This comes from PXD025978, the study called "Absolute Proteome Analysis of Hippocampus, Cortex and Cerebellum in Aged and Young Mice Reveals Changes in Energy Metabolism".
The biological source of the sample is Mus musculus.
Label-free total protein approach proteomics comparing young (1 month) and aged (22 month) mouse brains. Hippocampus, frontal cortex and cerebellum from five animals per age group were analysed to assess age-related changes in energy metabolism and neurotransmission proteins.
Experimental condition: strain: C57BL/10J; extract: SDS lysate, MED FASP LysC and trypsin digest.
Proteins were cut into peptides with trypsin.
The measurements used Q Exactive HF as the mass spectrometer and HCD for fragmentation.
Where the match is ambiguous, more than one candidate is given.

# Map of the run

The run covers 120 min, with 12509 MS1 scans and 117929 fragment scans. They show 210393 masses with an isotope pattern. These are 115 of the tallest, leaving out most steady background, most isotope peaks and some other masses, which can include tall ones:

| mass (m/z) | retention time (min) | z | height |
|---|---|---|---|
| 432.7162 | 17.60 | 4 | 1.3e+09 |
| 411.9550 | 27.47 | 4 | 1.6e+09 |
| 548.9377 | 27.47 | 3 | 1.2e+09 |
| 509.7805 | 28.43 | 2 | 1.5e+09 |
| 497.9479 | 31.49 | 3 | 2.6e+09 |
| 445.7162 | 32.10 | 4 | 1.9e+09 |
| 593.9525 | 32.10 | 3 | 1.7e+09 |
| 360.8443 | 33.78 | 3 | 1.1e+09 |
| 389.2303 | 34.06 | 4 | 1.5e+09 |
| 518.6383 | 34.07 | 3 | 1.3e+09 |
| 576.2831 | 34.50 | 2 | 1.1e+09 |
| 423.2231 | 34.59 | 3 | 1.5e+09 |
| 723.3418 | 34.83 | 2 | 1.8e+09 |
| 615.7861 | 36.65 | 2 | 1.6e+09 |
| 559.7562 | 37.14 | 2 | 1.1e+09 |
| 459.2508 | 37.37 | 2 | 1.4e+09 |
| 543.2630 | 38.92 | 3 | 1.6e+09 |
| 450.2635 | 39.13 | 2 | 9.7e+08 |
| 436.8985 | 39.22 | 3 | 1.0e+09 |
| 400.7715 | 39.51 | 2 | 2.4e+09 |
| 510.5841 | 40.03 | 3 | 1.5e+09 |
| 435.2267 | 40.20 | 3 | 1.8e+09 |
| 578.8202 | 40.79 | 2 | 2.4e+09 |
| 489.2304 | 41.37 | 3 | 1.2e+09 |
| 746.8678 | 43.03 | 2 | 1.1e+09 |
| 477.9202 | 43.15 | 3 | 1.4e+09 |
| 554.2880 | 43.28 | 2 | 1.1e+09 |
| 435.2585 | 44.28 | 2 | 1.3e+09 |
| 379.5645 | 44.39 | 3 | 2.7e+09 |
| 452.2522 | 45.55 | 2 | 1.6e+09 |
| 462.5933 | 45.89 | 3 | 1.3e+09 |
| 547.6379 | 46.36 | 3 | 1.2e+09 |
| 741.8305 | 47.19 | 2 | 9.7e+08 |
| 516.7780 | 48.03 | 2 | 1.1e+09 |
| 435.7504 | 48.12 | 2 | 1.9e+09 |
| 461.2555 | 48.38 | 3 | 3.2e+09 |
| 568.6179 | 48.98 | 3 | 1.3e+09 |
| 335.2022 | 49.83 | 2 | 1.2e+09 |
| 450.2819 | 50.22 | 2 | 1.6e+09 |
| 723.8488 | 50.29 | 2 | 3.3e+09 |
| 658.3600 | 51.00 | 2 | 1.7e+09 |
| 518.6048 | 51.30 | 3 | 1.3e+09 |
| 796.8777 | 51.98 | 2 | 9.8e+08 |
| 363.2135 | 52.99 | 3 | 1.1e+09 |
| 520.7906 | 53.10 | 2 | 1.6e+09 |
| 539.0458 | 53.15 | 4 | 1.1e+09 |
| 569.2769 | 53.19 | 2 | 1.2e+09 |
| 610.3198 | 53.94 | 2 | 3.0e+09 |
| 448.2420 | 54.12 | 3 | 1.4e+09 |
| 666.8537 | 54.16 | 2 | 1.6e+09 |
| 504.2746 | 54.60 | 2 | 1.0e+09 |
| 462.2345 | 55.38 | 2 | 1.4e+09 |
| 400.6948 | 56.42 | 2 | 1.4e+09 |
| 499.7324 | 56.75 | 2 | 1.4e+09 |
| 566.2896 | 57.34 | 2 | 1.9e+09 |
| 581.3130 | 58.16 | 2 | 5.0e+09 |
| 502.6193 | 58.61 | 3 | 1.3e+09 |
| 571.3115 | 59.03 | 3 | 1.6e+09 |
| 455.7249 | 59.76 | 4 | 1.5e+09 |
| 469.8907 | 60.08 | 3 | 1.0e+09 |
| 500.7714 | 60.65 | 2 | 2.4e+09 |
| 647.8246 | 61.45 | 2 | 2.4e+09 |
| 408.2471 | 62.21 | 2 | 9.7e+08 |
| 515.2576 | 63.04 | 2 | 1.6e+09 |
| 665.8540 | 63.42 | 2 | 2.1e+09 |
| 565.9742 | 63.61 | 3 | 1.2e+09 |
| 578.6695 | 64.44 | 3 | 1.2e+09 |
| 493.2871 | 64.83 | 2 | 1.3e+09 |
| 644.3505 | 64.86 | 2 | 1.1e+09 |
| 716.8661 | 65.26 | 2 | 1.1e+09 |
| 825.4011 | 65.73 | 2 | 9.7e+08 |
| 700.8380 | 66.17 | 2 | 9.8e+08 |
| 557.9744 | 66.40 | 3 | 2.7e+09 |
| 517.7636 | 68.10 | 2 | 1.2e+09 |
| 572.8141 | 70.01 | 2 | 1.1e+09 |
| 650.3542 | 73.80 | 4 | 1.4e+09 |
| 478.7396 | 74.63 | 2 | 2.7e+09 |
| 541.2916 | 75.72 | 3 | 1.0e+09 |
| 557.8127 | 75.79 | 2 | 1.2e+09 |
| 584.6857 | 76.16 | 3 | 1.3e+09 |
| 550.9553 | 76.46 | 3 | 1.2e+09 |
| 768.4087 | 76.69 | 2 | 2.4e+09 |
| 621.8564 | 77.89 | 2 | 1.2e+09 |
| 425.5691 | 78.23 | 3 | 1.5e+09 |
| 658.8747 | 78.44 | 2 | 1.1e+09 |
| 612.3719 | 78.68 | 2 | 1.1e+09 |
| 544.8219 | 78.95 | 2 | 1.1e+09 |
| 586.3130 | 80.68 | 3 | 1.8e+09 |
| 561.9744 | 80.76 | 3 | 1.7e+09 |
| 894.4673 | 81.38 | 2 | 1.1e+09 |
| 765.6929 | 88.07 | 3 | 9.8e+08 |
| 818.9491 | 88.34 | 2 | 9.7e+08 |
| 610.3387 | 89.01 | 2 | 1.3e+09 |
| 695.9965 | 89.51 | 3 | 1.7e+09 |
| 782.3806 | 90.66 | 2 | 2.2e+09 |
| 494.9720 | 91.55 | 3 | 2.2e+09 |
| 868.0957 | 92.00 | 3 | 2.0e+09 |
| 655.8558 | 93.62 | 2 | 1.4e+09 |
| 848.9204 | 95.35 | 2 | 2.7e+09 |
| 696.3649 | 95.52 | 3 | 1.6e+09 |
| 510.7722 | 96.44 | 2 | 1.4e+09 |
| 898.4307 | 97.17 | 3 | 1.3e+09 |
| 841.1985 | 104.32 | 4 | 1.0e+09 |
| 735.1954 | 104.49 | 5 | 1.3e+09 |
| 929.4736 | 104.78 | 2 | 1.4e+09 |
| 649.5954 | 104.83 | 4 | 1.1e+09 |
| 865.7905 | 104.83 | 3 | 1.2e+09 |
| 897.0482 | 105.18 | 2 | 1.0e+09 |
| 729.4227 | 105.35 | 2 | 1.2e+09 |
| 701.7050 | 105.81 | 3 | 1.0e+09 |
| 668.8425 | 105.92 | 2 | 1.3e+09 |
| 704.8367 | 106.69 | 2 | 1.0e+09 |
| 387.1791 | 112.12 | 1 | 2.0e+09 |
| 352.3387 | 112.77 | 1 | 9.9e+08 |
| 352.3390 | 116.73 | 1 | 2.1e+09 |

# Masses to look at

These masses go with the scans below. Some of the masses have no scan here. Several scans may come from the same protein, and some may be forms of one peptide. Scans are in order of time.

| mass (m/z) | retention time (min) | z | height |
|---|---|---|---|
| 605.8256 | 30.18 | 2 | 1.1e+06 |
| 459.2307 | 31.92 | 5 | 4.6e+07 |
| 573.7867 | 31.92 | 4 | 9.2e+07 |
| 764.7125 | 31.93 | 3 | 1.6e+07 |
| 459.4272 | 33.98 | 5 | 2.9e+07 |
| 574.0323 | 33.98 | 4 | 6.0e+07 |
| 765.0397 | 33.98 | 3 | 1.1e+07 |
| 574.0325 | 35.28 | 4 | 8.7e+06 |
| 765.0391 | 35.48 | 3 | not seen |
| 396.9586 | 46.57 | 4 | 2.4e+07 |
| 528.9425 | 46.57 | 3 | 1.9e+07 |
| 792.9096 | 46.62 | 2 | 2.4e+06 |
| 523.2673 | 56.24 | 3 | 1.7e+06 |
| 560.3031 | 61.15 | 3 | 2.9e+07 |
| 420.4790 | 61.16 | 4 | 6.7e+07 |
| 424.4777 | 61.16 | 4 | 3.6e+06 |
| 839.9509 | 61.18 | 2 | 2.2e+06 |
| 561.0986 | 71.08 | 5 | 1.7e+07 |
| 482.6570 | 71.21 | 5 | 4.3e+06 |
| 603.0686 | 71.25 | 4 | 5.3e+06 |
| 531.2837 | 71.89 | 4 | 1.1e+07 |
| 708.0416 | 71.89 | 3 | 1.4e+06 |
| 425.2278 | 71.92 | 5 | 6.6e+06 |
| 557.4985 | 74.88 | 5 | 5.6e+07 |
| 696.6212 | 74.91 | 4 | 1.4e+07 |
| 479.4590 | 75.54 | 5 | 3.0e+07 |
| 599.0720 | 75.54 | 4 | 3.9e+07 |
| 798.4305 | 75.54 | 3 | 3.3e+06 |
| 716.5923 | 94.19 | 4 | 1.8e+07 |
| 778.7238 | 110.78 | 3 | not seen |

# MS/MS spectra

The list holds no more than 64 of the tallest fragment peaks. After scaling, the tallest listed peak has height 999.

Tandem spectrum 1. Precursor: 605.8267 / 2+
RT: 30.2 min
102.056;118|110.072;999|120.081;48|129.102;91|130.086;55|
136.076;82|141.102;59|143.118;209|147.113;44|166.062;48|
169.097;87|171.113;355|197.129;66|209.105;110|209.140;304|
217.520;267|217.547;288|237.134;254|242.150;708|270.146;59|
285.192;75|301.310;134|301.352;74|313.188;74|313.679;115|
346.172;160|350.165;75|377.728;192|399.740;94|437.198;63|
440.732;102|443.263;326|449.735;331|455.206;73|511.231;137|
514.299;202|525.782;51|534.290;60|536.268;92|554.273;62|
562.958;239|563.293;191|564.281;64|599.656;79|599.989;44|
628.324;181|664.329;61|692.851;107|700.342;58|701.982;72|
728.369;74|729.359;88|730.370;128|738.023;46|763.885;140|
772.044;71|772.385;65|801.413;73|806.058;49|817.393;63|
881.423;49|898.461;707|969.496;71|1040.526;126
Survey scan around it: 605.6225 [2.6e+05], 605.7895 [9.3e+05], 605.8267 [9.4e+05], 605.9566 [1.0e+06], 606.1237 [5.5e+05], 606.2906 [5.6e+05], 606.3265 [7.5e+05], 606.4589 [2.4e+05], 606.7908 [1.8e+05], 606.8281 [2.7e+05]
Peak identities:
147.11: y_1
443.26: y_4
514.30: y_5
730.37: y_7
801.41: y_8
898.46: y_9
449.74: y_9++
969.50: y_10
1040.53: y_11
171.11: b_2
242.15: b_3
313.19: b_4
129.10: y_1-H2O
130.09: y_1-NH3
881.42: y_9-NH3
440.73: y_9-H2O++
143.12: a_2
285.19: a_4
270.15: internal-PAT
First choice: AVAAPATDAPQAK (99%)

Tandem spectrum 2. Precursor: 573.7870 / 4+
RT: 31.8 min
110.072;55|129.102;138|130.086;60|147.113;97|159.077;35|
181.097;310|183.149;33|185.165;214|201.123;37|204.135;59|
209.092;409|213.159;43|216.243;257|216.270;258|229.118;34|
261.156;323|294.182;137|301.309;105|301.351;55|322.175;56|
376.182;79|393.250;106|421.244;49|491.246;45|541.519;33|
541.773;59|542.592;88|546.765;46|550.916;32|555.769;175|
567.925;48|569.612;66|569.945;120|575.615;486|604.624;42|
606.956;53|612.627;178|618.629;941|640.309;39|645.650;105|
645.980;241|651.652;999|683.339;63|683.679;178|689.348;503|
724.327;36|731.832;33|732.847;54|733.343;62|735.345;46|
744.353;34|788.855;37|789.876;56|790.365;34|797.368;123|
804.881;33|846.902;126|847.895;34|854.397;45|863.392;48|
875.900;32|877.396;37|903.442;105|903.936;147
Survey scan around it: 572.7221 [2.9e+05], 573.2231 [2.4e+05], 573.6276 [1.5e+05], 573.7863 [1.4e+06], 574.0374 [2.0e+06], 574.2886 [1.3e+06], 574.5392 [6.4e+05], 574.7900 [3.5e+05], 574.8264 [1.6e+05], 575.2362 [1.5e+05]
Peak identities:
147.11: y_1
204.14: y_2
261.16: y_3
376.18: y_4
491.25: y_9++
555.77: y_10++
542.59: y_14+++
575.62: y_15+++
618.63: y_16+++
651.65: y_17+++
689.35: y_18+++
129.10: y_1-H2O
130.09: y_1-NH3
546.77: y_10-H2O++
209.09: b_2-H2O
322.18: b_3-H2O
421.24: b_4-H2O
185.17: internal-IV-CO
201.12: internal-VE-CO
213.16: internal-IV
229.12: internal-VE
110.07: H immonium
First choice: EPIVEVRTEEERTPNHDGGK (99%)

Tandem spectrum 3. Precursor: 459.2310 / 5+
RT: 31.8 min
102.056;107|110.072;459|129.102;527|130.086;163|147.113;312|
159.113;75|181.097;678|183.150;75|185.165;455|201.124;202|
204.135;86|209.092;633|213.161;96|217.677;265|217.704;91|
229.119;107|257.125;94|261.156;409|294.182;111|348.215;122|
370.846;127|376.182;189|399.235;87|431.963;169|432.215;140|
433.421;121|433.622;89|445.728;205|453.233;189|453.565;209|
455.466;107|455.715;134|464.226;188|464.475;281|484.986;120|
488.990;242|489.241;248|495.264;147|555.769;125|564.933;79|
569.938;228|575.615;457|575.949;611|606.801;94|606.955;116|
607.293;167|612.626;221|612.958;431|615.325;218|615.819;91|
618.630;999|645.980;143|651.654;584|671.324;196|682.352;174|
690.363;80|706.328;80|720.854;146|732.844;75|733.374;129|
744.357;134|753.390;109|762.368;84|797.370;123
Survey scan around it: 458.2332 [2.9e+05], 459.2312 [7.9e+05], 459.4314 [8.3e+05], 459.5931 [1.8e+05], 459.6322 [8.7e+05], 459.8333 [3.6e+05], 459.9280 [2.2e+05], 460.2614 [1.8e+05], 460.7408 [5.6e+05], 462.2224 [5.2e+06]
The same neutral mass as scan 2, in a different charge state and at about the same time. Shared peaks include that scan's y_1, y_2, y_3, y_4, y_10++, y_15+++, y_16+++ and y_17+++.
Peak identities:
147.11: y_1
204.14: y_2
261.16: y_3
376.18: y_4
257.13: y_5++
555.77: y_10++
370.85: y_10+++
575.62: y_15+++
618.63: y_16+++
651.65: y_17+++
433.42: y_19^5
129.10: y_1-H2O
130.09: y_1-NH3
706.33: y_7-H2O
209.09: b_2-H2O
102.06: a_1
110.07: H immonium
433.62: y_19^5 iso1
575.95: y_15+++ iso1
First choice: EPIVEVRTEEERTPNHDGGK (90%)

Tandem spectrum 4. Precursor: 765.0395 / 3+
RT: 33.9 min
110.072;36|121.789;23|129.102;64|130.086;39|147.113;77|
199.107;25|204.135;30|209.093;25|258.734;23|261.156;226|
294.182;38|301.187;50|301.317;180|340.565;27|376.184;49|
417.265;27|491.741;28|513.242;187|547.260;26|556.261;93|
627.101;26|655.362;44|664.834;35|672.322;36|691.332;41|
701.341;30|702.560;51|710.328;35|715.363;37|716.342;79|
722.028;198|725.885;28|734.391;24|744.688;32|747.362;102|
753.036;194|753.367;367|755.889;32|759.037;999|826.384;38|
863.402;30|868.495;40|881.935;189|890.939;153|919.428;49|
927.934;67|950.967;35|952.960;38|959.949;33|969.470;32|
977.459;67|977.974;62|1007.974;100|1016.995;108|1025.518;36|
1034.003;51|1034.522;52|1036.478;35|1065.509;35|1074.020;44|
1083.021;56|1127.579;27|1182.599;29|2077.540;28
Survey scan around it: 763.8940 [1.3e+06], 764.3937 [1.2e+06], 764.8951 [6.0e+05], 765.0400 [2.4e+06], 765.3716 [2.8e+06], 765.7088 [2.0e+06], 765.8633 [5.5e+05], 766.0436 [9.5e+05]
Relative to scan 2, the neutral mass is about 0.98 Da heavier. Recurring here: that scan's y_1, y_2, y_3 and y_4. Moved by the same mass, divided by the ion's charge: scan 2's y_9++ to 491.74, y_10++ to 556.26.
Peak identities:
147.11: y_1
204.14: y_2
261.16: y_3
376.18: y_4
513.24: y_5
826.38: y_8
491.74: y_9++
556.26: y_10++
863.40: y_15++
927.93: y_16++
977.46: y_17++
1034.00: y_18++
722.03: y_19+++
1182.60: b_10
890.94: b_15++
1017.00: b_17++
1074.02: b_19++
129.10: y_1-H2O
130.09: y_1-NH3
547.26: y_10-H2O++
919.43: y_16-NH3++
209.09: b_2-H2O
881.94: b_15-H2O++
950.97: b_16-NH3++
1007.97: b_17-H2O++
1036.48: b_18-H2O++
1065.51: b_19-NH3++
199.11: a_2
759.04: prec-H2O+++
110.07: H immonium
First choice: EPIVEVRTEEERTPN[+0.9840]HDGGK (98%)

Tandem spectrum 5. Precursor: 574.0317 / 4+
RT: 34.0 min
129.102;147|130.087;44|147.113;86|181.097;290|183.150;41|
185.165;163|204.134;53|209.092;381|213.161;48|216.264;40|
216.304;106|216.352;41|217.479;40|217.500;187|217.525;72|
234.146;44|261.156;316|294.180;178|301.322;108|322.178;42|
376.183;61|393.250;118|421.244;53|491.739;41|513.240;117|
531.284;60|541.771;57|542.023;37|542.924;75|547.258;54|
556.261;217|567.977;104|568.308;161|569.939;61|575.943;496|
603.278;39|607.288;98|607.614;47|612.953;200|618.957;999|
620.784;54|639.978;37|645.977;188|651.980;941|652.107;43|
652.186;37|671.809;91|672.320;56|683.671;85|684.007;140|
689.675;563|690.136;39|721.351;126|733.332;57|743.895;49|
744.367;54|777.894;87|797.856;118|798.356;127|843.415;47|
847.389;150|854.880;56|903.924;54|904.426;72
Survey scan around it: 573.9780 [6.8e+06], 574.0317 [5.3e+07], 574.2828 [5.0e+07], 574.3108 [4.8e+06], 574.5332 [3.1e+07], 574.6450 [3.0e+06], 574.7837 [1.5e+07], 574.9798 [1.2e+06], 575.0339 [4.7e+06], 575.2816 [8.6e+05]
Same neutral mass as scan 4, at another charge and at about the same time. Shared peaks include scan 4's y_1, y_2, y_3, y_4, y_5, y_9++ and y_10++.
Peak identities:
147.11: y_1
204.13: y_2
261.16: y_3
376.18: y_4
513.24: y_5
491.74: y_9++
556.26: y_10++
620.78: y_11++
542.92: y_14+++
575.94: y_15+++
618.96: y_16+++
651.98: y_17+++
689.68: y_18+++
541.77: y_19++++
639.98: b_16+++
129.10: y_1-H2O
130.09: y_1-NH3
547.26: y_10-H2O++
209.09: b_2-H2O
322.18: b_3-H2O
421.24: b_4-H2O
185.17: internal-IV-CO
213.16: internal-IV
542.02: y_19++++ iso1
First choice: EPIVEVRTEEERTPN[+0.9840]HDGGK (95%)

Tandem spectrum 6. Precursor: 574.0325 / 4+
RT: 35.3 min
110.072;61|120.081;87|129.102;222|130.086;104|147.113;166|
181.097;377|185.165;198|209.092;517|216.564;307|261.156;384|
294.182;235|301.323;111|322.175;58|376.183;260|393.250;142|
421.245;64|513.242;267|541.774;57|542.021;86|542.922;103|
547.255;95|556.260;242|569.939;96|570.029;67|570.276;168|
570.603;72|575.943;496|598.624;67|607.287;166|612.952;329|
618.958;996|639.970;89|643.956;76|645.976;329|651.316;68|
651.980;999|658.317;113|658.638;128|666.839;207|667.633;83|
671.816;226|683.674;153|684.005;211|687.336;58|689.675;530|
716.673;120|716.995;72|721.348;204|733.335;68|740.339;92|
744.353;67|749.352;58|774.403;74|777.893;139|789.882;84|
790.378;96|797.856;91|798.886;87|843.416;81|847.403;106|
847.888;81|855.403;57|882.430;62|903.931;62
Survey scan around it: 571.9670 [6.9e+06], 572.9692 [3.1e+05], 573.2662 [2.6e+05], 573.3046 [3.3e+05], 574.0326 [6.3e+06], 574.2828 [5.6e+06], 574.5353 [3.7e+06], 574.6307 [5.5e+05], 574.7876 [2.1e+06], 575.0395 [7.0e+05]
The same precursor as scan 5. Shared peaks include that scan's y_5, y_10++, y_14+++, y_15+++, y_16+++, y_17+++, y_18+++ and y_19++++.
Peak identities:
147.11: y_1
261.16: y_3
376.18: y_4
513.24: y_5
556.26: y_10++
542.92: y_14+++
575.94: y_15+++
618.96: y_16+++
651.98: y_17+++
689.68: y_18+++
541.77: y_19++++
129.10: y_1-H2O
130.09: y_1-NH3
547.26: y_10-H2O++
209.09: b_2-H2O
322.18: b_3-H2O
421.25: b_4-H2O
882.43: b_15-NH3++
110.07: H immonium
542.02: y_19++++ iso1
First choice: EPIVEVRTEEERTPN[+0.9840]HDGGK (90%)

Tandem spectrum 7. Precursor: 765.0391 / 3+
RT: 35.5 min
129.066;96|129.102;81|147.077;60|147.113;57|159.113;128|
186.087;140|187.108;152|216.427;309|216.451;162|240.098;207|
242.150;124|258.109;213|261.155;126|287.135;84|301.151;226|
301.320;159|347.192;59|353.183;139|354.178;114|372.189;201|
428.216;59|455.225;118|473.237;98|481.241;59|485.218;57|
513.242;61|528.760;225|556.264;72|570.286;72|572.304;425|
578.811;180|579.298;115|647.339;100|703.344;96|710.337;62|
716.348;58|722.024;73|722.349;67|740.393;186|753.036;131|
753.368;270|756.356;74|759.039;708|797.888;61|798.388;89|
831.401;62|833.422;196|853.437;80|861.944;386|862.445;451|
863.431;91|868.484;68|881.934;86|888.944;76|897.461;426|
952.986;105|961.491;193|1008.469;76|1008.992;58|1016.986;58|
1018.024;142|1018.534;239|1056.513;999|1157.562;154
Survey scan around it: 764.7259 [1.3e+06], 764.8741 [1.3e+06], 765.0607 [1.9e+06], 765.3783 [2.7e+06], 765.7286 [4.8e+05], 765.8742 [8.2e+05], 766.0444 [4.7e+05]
Peak identities:
147.11: y_1
261.16: y_3
513.24: y_5
556.26: y_10++
722.02: y_19+++
833.42: b_14++
1016.99: b_17++
129.10: y_1-H2O
187.11: y_2-NH3
881.93: b_15-H2O++
1008.47: b_17-NH3++
759.04: prec-H2O+++
First choice: EPIVEVRTEEERTPN[+0.9840]HDGGK (45%)

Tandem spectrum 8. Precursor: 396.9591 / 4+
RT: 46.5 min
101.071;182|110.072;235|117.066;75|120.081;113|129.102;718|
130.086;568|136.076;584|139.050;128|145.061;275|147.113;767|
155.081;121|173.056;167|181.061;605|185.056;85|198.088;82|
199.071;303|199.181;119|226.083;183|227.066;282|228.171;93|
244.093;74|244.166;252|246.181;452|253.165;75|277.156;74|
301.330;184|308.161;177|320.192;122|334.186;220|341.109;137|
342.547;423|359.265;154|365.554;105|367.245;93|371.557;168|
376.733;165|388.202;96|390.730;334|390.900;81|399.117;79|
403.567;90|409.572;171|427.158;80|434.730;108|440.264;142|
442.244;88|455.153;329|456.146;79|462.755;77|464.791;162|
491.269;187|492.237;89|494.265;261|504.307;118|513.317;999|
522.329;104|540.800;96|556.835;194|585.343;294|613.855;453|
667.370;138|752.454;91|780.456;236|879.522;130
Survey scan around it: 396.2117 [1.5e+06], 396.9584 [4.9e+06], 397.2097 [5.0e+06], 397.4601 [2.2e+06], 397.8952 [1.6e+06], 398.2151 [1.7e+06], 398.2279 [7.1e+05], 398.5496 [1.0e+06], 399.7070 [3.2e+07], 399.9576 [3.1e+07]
Peak identities:
147.11: y_1
246.18: y_2
359.27: y_3
522.33: y_4
464.79: y_7++
513.32: y_8++
342.55: y_8+++
556.84: y_9++
371.56: y_9+++
585.34: y_10++
613.86: y_11++
409.57: y_11+++
244.09: b_2
129.10: y_1-H2O
130.09: y_1-NH3
228.17: y_2-H2O
226.08: b_2-H2O
227.07: b_2-NH3
341.11: b_3-H2O
399.12: b_4-NH3
455.15: b_5-H2O
101.07: a_1
117.07: internal-GS-CO
145.06: internal-GS
173.06: internal-DG
277.16: internal-YL
367.25: internal-PIR
504.31: internal-PIRH
667.37: internal-PIRHY
780.46: internal-PIRHYL
110.07: H immonium
136.08: Y immonium
First choice: QDDGGSPIRHYLVK (99%)

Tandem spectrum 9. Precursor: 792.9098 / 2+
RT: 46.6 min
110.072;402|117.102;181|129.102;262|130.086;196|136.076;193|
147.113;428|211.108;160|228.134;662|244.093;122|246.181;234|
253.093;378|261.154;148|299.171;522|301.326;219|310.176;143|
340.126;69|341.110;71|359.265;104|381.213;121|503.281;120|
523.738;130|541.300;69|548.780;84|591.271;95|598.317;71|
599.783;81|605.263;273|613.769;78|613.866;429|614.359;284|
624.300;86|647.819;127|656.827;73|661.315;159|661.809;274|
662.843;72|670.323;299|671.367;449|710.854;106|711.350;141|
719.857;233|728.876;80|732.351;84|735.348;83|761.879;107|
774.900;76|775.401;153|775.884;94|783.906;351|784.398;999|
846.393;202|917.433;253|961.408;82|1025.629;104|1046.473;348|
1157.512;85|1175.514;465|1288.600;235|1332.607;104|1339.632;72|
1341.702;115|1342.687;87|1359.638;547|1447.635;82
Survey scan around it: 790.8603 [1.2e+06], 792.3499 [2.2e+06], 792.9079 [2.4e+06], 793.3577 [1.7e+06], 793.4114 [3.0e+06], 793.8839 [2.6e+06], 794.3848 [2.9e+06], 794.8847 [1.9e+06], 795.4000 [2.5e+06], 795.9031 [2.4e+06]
The same neutral mass as scan 8, at another charge and at about the same time. Shared peaks include scan 8's b_2, y_1, y_2 and y_3.
Peak identities:
147.11: y_1
246.18: y_2
359.27: y_3
1025.63: y_8
671.37: y_12++
728.88: y_13++
244.09: b_2
1339.63: b_12
670.32: b_12++
719.86: b_13++
129.10: y_1-H2O
130.09: y_1-NH3
341.11: b_3-H2O
1046.47: b_10-NH3
523.74: b_10-NH3++
605.26: b_11-NH3++
661.32: b_12-H2O++
661.81: b_12-NH3++
710.85: b_13-H2O++
711.35: b_13-NH3++
783.91: prec-H2O++
784.40: prec-NH3++
110.07: H immonium
136.08: Y immonium
First choice: QDDGGSPIRHYLVK (99%)
Looks chimeric with: VQALEEANNDLENK (2+, m/z 793.88): b_2 228.13, y_2 261.15, b_3 299.17, y_4 503.28, b_5 541.30, y_6 732.35, y_7 846.39, y_8 917.43, y_10 1175.51, y_11 1288.60, y_12 1359.64

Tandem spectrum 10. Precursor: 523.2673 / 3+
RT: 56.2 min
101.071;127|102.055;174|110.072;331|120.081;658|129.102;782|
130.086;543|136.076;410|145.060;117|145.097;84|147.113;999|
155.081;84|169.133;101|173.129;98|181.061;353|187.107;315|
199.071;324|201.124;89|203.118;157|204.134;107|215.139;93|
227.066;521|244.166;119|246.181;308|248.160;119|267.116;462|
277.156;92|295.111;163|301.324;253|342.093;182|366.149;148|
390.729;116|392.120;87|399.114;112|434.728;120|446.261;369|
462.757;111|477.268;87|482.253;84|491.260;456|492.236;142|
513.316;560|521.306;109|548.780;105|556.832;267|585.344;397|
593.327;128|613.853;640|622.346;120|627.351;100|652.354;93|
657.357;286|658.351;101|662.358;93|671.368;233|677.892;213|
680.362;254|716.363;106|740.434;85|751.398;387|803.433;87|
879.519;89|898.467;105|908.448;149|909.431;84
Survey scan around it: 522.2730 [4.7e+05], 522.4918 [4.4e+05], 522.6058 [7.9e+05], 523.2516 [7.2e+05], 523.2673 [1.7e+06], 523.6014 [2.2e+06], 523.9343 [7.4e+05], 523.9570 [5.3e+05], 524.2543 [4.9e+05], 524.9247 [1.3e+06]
Against scan 9, this peptide measures about 17.02 Da lighter. The peaks in common include that scan's y_1, y_2 and y_12++. Moved by the same mass: scan 9's b_2 to 227.07.
Peak identities:
147.11: y_1
246.18: y_2
513.32: y_8++
556.83: y_9++
585.34: y_10++
613.85: y_11++
671.37: y_12++
227.07: b_2
342.09: b_3
399.11: b_4
129.10: y_1-H2O
130.09: y_1-NH3
662.36: y_12-H2O++
199.07: a_2
145.06: internal-GS
277.16: internal-YL
101.07: Q immonium
110.07: H immonium
136.08: Y immonium
First choice: [-17.0265]-QDDGGSPIRHYLVK (99%)

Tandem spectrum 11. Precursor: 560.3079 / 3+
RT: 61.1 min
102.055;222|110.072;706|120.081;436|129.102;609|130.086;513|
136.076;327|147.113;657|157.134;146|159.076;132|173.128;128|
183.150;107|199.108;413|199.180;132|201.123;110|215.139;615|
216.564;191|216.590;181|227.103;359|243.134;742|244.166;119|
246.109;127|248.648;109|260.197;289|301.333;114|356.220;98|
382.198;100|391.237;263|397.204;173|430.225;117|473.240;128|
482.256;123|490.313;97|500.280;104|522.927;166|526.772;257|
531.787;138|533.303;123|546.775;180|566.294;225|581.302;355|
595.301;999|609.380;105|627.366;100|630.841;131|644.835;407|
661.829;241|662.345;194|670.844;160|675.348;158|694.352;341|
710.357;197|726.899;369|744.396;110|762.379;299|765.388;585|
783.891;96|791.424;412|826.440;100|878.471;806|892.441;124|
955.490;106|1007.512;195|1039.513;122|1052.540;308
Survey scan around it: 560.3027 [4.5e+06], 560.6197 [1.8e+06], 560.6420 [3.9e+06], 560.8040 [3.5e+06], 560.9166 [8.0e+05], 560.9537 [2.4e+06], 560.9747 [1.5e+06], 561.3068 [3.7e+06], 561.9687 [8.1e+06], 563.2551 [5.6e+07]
Peak identities:
147.11: y_1
260.20: y_2
391.24: y_3
627.37: y_5
726.90: y_13++
791.42: y_14++
227.10: b_2
248.65: b_4++
1052.54: b_10
526.77: b_10++
595.30: b_11++
644.84: b_12++
710.36: b_13++
129.10: y_1-H2O
130.09: y_1-NH3
199.11: a_2
102.06: E immonium
110.07: H immonium
First choice: PEIRLPSGSDHVMLK (90%)

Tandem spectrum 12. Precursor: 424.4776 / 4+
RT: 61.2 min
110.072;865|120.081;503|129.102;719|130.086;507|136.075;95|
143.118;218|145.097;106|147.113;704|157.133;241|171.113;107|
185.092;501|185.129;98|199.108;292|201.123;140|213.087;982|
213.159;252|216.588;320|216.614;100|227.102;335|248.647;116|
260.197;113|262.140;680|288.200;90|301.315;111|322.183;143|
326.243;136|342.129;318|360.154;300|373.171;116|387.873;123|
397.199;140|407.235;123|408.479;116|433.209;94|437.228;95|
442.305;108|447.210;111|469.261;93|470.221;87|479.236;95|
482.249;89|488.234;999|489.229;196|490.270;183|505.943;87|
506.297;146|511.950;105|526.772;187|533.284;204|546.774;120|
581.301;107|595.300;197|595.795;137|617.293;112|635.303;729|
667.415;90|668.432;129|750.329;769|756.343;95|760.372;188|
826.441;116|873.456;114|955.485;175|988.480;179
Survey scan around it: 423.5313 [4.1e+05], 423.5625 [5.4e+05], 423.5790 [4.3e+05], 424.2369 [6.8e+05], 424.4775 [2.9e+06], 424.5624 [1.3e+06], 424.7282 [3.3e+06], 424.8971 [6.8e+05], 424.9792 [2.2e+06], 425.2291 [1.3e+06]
Compared with scan 11, the neutral mass is about 15.98 Da heavier. Shared peaks include that scan's b_2, b_4++, b_10++, b_11++, y_1 and y_2.
Peak identities:
147.11: y_1
260.20: y_2
407.24: y_3
506.30: y_4
322.18: y_5++
490.27: y_13+++
533.28: y_14+++
227.10: b_2
248.65: b_4++
469.26: b_9++
526.77: b_10++
595.30: b_11++
397.20: b_11+++
479.24: b_13+++
129.10: y_1-H2O
130.09: y_1-NH3
442.31: y_4-CH4SO
199.11: a_2
408.48: prec-CH4SO++++
110.07: H immonium
First choice: PEIRLPSGSDHVM[+15.9949]LK (99%)

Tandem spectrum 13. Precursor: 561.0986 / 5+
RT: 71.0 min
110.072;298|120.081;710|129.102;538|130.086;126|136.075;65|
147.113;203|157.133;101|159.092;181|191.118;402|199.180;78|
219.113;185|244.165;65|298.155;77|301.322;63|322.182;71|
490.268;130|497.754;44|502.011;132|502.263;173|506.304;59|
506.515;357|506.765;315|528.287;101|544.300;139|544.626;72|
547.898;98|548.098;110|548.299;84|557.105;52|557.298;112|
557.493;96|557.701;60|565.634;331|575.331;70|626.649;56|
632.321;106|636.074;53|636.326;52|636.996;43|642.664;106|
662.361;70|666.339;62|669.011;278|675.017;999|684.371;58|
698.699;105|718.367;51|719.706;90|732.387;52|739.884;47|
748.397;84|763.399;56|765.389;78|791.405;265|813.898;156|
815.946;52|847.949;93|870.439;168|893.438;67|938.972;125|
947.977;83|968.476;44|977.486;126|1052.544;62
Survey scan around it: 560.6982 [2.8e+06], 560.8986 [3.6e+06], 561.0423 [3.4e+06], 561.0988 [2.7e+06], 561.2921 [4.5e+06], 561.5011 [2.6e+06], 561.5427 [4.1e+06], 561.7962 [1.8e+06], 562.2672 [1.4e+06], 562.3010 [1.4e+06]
Peak identities:
147.11: y_1
506.30: y_4
322.18: y_5++
490.27: y_13+++
847.95: y_15++
565.63: y_15+++
575.33: b_5
662.36: b_6
791.41: b_7
977.49: b_8
666.34: b_11++
719.71: b_19+++
765.39: b_20+++
129.10: y_1-H2O
130.09: y_1-NH3
815.95: y_15-CH4SO++
547.90: prec-CH4SO^5
557.30: prec-NH3^5
110.07: H immonium
136.08: Y immonium
159.09: W immonium
548.10: prec-CH4SO^5 iso1
548.30: prec-CH4SO^5 iso2
557.49: prec-NH3^5 iso1
First choice: YRALASEWKPEIRLPSGSDHVM[+15.9949]LK at M+2 (85%)

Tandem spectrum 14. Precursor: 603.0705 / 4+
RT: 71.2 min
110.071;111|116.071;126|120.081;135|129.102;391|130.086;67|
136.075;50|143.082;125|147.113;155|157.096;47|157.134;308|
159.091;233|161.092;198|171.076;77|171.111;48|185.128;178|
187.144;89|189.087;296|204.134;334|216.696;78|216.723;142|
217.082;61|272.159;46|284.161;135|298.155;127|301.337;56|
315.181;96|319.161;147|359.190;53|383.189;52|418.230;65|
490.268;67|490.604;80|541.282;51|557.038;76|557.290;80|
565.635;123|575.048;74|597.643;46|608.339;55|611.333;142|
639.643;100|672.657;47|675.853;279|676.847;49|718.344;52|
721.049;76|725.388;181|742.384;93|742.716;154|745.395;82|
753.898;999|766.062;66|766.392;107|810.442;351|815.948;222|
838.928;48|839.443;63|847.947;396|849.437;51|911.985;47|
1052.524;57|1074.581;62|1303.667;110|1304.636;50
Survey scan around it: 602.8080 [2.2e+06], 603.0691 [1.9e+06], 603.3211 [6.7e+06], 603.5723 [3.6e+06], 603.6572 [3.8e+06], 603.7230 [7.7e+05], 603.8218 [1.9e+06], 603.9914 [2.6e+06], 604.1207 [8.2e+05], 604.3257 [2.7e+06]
Peak identities:
147.11: y_1
490.27: y_13+++
847.95: y_15++
565.64: y_15+++
608.34: y_16+++
742.38: y_19+++
557.04: y_19++++
766.06: y_20+++
185.13: b_2
272.16: b_3
129.10: y_1-H2O
130.09: y_1-NH3
815.95: y_15-CH4SO++
383.19: b_4-H2O
157.13: a_2
110.07: H immonium
159.09: W immonium
490.60: y_13+++ iso1
557.29: y_19++++ iso1
742.72: y_19+++ iso1
766.39: y_20+++ iso1
First choice: LASEWKPEIRLPSGSDHVM[+15.9949]LK (35%); else LASEWKP[+15.9949]EIRLPSGSDHVMLK (30%); else LASEWKPEIRLP[+15.9949]SGSDHVMLK (15%)
The doubt is over which residue is modified.

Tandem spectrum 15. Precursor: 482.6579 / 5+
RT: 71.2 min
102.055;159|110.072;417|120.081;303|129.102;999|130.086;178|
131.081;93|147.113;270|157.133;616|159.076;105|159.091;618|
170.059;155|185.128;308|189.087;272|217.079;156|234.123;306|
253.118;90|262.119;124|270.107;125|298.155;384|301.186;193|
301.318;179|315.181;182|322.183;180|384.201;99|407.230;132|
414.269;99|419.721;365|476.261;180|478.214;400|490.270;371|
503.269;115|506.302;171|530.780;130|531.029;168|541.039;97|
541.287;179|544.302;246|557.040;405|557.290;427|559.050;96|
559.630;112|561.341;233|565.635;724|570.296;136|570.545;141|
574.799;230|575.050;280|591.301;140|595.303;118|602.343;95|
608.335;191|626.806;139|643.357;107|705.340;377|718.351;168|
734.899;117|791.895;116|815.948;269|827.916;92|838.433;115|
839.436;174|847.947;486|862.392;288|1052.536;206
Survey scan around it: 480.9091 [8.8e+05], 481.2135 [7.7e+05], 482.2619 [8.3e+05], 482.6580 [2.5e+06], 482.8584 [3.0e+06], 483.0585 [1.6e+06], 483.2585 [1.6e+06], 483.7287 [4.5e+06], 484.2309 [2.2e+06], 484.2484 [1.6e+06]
Compared with scan 12, the neutral mass is about 714.37 Da heavier. Recurring here: scan 12's y_1, y_3, y_4, y_5++ and y_13+++.
Peak identities:
147.11: y_1
407.23: y_3
506.30: y_4
643.36: y_5
322.18: y_5++
734.90: y_13++
490.27: y_13+++
847.95: y_15++
565.64: y_15+++
608.34: y_16+++
185.13: b_2
129.10: y_1-H2O
130.09: y_1-NH3
591.30: y_11-H2O++
815.95: y_15-CH4SO++
839.44: y_15-NH3++
157.13: a_2
102.06: E immonium
110.07: H immonium
159.09: W immonium
First choice: LASEWKPEIRLPSGSDHVM[+15.9949]LK (90%)

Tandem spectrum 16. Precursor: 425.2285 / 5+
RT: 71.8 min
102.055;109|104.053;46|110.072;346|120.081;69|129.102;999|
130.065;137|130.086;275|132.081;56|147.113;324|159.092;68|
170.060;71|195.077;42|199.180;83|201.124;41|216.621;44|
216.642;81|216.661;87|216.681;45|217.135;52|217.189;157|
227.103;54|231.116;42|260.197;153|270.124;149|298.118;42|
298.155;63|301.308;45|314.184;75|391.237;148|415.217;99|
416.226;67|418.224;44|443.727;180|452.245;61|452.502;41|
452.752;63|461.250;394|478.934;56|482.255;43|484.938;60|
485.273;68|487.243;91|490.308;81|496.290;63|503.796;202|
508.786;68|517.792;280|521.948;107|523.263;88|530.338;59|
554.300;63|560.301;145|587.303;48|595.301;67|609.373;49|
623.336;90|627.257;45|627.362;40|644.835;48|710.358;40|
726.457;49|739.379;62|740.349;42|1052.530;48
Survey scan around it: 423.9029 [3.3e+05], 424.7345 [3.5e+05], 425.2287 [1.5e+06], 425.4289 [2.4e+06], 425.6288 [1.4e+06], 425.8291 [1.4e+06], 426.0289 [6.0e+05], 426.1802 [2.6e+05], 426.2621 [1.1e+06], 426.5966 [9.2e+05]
Against scan 11, the neutral mass is about 443.20 Da heavier. Shared peaks include that scan's y_1, y_2, y_3 and y_5.
Peak identities:
147.11: y_1
260.20: y_2
391.24: y_3
490.31: y_4
627.36: y_5
314.18: y_5++
415.22: y_7++
443.73: y_8++
487.24: y_9++
484.94: y_13+++
560.30: y_15+++
129.10: y_1-H2O
130.09: y_1-NH3
1052.53: y_10-H2O
298.12: b_2-H2O
523.26: b_4-H2O
461.25: b_7-H2O++
517.79: b_8-H2O++
739.38: b_13-H2O++
102.06: a_1
416.23: a_3
227.10: internal-PE
231.12: internal-VM
496.29: internal-PEIR
609.37: internal-PEIRL
104.05: M immonium
110.07: H immonium
159.09: W immonium
485.27: y_13+++ iso1
First choice: EWKPEIRLPSGSDHVMLK (99%)

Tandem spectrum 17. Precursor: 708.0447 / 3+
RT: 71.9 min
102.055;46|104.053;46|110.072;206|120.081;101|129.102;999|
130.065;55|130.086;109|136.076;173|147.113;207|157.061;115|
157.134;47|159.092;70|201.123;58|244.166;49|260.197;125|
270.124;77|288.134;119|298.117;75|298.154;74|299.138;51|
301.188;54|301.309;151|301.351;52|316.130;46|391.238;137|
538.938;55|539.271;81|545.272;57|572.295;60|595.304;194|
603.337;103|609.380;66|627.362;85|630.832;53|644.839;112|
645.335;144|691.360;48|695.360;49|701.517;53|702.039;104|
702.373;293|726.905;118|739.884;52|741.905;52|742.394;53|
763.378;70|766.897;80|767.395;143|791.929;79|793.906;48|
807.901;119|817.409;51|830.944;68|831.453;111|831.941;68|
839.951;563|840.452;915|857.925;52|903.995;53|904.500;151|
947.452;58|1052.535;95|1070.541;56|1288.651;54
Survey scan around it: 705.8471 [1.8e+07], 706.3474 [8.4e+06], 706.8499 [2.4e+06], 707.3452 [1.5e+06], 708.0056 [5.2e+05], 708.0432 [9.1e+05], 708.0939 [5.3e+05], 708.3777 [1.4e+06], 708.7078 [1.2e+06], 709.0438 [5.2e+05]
The same neutral mass as scan 16, in a different charge state and at about the same time. The peaks in common include scan 16's y_1, y_2, y_3 and y_5.
Peak identities:
147.11: y_1
260.20: y_2
391.24: y_3
627.36: y_5
742.39: y_6
1070.54: y_10
726.91: y_13++
839.95: y_15++
904.00: y_16++
316.13: b_2
129.10: y_1-H2O
130.09: y_1-NH3
830.94: y_15-H2O++
298.12: b_2-H2O
807.90: b_14-H2O++
857.93: b_15-NH3++
102.06: a_1
288.13: a_2
702.04: prec-H2O+++
702.37: prec-NH3+++
104.05: M immonium
110.07: H immonium
159.09: W immonium
831.45: y_15-H2O++ iso1
840.45: y_15++ iso1
First choice: EWKPEIRLPSGSDHVMLK (99%)

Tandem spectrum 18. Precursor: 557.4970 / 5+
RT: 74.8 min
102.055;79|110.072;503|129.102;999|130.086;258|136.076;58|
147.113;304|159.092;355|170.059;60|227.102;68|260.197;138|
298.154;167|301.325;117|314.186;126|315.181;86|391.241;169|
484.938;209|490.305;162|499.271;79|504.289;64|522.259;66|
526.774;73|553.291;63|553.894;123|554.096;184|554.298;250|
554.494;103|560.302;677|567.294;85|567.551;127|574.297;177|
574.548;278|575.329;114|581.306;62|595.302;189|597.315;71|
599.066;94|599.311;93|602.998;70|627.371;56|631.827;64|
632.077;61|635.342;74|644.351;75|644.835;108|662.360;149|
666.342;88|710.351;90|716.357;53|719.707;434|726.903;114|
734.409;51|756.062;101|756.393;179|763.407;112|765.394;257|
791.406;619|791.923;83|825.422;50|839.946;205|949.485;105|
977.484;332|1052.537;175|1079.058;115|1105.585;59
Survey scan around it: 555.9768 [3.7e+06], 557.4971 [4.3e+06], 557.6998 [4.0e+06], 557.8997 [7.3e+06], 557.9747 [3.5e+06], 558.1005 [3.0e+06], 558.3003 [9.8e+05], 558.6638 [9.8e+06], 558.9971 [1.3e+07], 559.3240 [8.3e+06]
Compared with scan 17, this peptide measures about 661.34 Da heavier. Shared peaks include scan 17's y_1, y_2, y_3, y_5, y_13++ and y_15++. Shifted by that mass: that scan's b_2 to 977.48 (b_8 here).
Peak identities:
147.11: y_1
260.20: y_2
391.24: y_3
490.31: y_4
627.37: y_5
314.19: y_5++
726.90: y_13++
484.94: y_13+++
839.95: y_15++
560.30: y_15+++
603.00: y_16+++
504.29: b_4
575.33: b_5
662.36: b_6
791.41: b_7
977.48: b_8
1105.59: b_9
553.29: b_9++
666.34: b_11++
1079.06: b_19++
719.71: b_19+++
765.39: b_20+++
129.10: y_1-H2O
130.09: y_1-NH3
644.35: b_6-H2O
791.92: b_13-H2O++
763.41: a_7
949.49: a_8
553.89: prec-H2O^5
554.10: prec-NH3^5
227.10: internal-PE
315.18: internal-WK
102.06: E immonium
110.07: H immonium
136.08: Y immonium
159.09: W immonium
554.30: prec-NH3^5 iso1
554.49: prec-NH3^5 iso2
First choice: YRALASEWKPEIRLPSGSDHVMLK (99%)

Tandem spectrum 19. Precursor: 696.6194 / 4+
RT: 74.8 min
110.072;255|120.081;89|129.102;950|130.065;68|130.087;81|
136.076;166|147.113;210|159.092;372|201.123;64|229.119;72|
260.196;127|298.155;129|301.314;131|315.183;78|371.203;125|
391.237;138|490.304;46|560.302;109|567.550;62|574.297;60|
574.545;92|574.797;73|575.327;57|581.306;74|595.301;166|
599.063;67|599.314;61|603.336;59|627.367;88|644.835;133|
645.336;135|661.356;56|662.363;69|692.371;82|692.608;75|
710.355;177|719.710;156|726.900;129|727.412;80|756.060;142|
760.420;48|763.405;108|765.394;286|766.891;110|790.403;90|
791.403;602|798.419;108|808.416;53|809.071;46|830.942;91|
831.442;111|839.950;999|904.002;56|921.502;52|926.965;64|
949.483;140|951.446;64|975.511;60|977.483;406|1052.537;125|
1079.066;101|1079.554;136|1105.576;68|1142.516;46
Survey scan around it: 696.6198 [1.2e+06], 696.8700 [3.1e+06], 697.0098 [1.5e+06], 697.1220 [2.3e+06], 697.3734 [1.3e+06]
Same neutral mass as scan 18, at another charge and at about the same time. Recurring here: that scan's y_1, y_2, y_3, y_4, y_5, y_13++, y_15++ and y_15+++.
Peak identities:
147.11: y_1
260.20: y_2
391.24: y_3
490.30: y_4
627.37: y_5
726.90: y_13++
839.95: y_15++
560.30: y_15+++
904.00: y_16++
575.33: b_5
662.36: b_6
791.40: b_7
977.48: b_8
1105.58: b_9
1079.07: b_19++
719.71: b_19+++
765.39: b_20+++
798.42: b_21+++
129.10: y_1-H2O
130.09: y_1-NH3
661.36: y_12-H2O++
830.94: y_15-H2O++
831.44: y_15-NH3++
645.34: b_6-NH3
763.41: a_7
949.48: a_8
692.37: prec-NH3++++
315.18: internal-WK
110.07: H immonium
136.08: Y immonium
159.09: W immonium
First choice: YRALASEWKPEIRLPSGSDHVMLK (90%)

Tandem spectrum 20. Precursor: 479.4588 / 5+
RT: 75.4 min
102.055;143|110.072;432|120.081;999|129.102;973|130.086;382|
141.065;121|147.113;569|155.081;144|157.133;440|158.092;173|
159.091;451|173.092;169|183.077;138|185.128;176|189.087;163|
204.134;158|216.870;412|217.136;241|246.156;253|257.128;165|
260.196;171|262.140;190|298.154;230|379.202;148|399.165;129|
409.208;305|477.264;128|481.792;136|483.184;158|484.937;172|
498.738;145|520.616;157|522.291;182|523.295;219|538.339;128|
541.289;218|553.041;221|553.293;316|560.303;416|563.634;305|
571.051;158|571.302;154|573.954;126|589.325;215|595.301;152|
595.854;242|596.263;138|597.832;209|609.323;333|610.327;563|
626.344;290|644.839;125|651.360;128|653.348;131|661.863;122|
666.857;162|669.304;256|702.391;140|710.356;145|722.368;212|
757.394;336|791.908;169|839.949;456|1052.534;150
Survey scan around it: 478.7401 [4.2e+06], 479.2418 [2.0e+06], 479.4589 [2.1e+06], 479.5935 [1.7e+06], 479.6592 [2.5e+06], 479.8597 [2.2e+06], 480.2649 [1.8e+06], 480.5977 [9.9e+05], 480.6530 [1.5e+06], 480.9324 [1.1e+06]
Against scan 15, the neutral mass is about 16.00 Da lighter. Shared peaks include scan 15's b_2 and y_1. Shifted by that mass, divided by the ion's charge: that scan's y_13+++ to 484.94, y_15++ to 839.95, y_15+++ to 560.30.
Peak identities:
147.11: y_1
260.20: y_2
484.94: y_13+++
839.95: y_15++
560.30: y_15+++
185.13: b_2
522.29: b_14+++
129.10: y_1-H2O
130.09: y_1-NH3
702.39: b_12-NH3++
157.13: a_2
102.06: E immonium
110.07: H immonium
159.09: W immonium
First choice: LASEWKPEIRLPSGSDHVMLK (85%)

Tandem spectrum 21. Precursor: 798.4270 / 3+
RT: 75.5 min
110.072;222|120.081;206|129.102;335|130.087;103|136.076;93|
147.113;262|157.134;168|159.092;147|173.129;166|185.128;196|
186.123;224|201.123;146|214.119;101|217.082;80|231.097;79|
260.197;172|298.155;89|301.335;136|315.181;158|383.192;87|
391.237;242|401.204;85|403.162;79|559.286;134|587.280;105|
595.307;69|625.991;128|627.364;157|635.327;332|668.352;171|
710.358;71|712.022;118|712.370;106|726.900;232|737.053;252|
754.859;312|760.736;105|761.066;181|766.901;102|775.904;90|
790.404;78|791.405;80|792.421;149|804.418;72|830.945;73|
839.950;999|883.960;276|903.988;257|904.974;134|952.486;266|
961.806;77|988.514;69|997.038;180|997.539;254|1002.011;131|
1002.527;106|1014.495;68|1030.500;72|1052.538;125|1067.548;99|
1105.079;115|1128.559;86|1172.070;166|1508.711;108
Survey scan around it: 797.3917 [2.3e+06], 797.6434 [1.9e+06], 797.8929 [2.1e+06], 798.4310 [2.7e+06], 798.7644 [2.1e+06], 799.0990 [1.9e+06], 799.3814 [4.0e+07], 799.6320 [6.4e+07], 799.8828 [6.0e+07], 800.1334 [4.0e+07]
Same neutral mass as scan 20, in a different charge state and at about the same time. Recurring here: scan 20's b_2, y_1, y_2 and y_15++.
Peak identities:
147.11: y_1
260.20: y_2
391.24: y_3
627.36: y_5
726.90: y_13++
839.95: y_15++
903.99: y_16++
997.04: y_17++
1105.08: y_19++
737.05: y_19+++
760.74: y_20+++
185.13: b_2
401.20: b_4
587.28: b_5
883.96: b_16++
952.49: b_17++
1002.01: b_18++
1067.55: b_19++
129.10: y_1-H2O
130.09: y_1-NH3
830.95: y_15-H2O++
988.51: y_17-NH3++
383.19: b_4-H2O
157.13: a_2
559.29: a_5
792.42: prec-H2O+++
217.08: internal-SE
315.18: internal-WK
403.16: internal-SEW
110.07: H immonium
159.09: W immonium
761.07: y_20+++ iso1
997.54: y_17++ iso1
First choice: LASEWKPEIRLPSGSDHVMLK (99%)

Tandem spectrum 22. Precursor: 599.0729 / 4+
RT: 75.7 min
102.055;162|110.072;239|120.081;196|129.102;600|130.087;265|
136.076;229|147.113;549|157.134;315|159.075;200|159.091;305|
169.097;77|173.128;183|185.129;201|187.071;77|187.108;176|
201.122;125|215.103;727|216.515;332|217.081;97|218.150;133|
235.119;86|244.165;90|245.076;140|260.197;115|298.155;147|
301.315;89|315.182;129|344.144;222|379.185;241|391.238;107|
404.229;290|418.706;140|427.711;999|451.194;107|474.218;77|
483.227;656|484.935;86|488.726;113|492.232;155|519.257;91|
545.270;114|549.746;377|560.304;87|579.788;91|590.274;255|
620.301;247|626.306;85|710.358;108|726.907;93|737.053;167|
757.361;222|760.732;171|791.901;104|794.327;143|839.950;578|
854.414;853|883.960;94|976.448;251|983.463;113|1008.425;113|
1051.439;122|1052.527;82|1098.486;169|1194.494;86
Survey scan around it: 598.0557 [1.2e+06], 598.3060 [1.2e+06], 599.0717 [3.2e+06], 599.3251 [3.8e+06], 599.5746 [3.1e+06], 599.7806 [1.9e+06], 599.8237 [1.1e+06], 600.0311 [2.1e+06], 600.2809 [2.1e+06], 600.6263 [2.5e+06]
The same neutral mass as scan 21, at another charge and at about the same time. The peaks in common include scan 21's b_16++, y_1, y_2, y_3, y_13++, y_15++, y_19+++ and y_20+++.
Peak identities:
147.11: y_1
260.20: y_2
391.24: y_3
726.91: y_13++
484.94: y_13+++
839.95: y_15++
560.30: y_15+++
737.05: y_19+++
760.73: y_20+++
185.13: b_2
404.23: b_10+++
883.96: b_16++
129.10: y_1-H2O
130.09: y_1-NH3
1052.53: y_10-H2O
157.13: a_2
244.17: a_3
102.06: E immonium
110.07: H immonium
159.09: W immonium
First choice: LASEWKPEIRLPSGSDHVMLK (90%)

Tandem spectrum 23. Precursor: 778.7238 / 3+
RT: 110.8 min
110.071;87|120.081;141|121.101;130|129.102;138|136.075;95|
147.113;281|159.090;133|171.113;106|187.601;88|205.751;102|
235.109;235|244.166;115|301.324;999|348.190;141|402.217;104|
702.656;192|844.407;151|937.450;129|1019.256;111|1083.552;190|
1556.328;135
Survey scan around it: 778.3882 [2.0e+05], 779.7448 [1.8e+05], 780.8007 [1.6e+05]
Peak identities: no assignments
First choice: none found

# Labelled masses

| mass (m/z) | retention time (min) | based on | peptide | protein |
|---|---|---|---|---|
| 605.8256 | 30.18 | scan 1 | AVAAPATDAPQAK | Ncam1 |
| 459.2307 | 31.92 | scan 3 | EPIVEVRTEEERTPNHDGGK | Ncam1 |
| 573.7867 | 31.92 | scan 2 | EPIVEVRTEEERTPNHDGGK | Ncam1 |
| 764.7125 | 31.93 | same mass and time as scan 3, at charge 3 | EPIVEVRTEEERTPNHDGGK | Ncam1 |
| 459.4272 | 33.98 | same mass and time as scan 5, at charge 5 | EPIVEVRTEEERTPN[+0.9840]HDGGK | Ncam1 |
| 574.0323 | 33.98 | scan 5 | EPIVEVRTEEERTPN[+0.9840]HDGGK | Ncam1 |
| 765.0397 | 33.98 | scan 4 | EPIVEVRTEEERTPN[+0.9840]HDGGK | Ncam1 |
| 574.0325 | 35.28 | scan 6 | EPIVEVRTEEERTPN[+0.9840]HDGGK | Ncam1 |
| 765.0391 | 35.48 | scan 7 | EPIVEVRTEEERTPN[+0.9840]HDGGK (only a guess) | Ncam1, if the peptide is right |
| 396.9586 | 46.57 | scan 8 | QDDGGSPIRHYLVK | Ncam1 |
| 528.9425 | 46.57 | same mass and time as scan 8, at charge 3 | QDDGGSPIRHYLVK | Ncam1 |
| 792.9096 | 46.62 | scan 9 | QDDGGSPIRHYLVK | Ncam1 |
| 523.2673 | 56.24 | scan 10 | [-17.0265]-QDDGGSPIRHYLVK | Ncam1 |
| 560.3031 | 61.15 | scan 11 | PEIRLPSGSDHVMLK | Ncam1 |
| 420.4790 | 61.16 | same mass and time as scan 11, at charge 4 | PEIRLPSGSDHVMLK | Ncam1 |
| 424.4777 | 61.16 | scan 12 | PEIRLPSGSDHVM[+15.9949]LK | Ncam1 |
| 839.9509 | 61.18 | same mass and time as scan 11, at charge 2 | PEIRLPSGSDHVMLK | Ncam1 |
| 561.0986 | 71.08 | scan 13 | YRALASEWKPEIRLPSGSDHVM[+15.9949]LK at M+2 | Ncam1 |
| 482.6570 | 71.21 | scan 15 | LASEWKPEIRLPSGSDHVM[+15.9949]LK | Ncam1 |
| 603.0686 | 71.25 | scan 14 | LASEWKPEIRLPSGSDHVM[+15.9949]LK (site uncertain) | Ncam1 |
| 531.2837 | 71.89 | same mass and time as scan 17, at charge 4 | EWKPEIRLPSGSDHVMLK | Ncam1 |
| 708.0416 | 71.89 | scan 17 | EWKPEIRLPSGSDHVMLK | Ncam1 |
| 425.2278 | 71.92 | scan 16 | EWKPEIRLPSGSDHVMLK | Ncam1 |
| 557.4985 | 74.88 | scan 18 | YRALASEWKPEIRLPSGSDHVMLK | Ncam1 |
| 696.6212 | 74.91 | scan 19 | YRALASEWKPEIRLPSGSDHVMLK | Ncam1 |
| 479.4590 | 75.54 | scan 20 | LASEWKPEIRLPSGSDHVMLK | Ncam1 |
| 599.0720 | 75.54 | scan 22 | LASEWKPEIRLPSGSDHVMLK | Ncam1 |
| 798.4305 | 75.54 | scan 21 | LASEWKPEIRLPSGSDHVMLK | Ncam1 |
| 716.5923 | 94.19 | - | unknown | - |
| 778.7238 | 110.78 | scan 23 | unknown | - |

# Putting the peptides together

- Scans 1, 2, 3, 4, 5, 6, 8, 9, 10, 11, 12, 13, 14, 15, 16, 17, 18, 19, 20, 21 and 22: 7 peptides of Neural cell adhesion molecule 1 (Ncam1, P13595). These scans cover residues 625-662, 776-795 and 962-974 of its 1115 residues. Scan 7 may belong here too.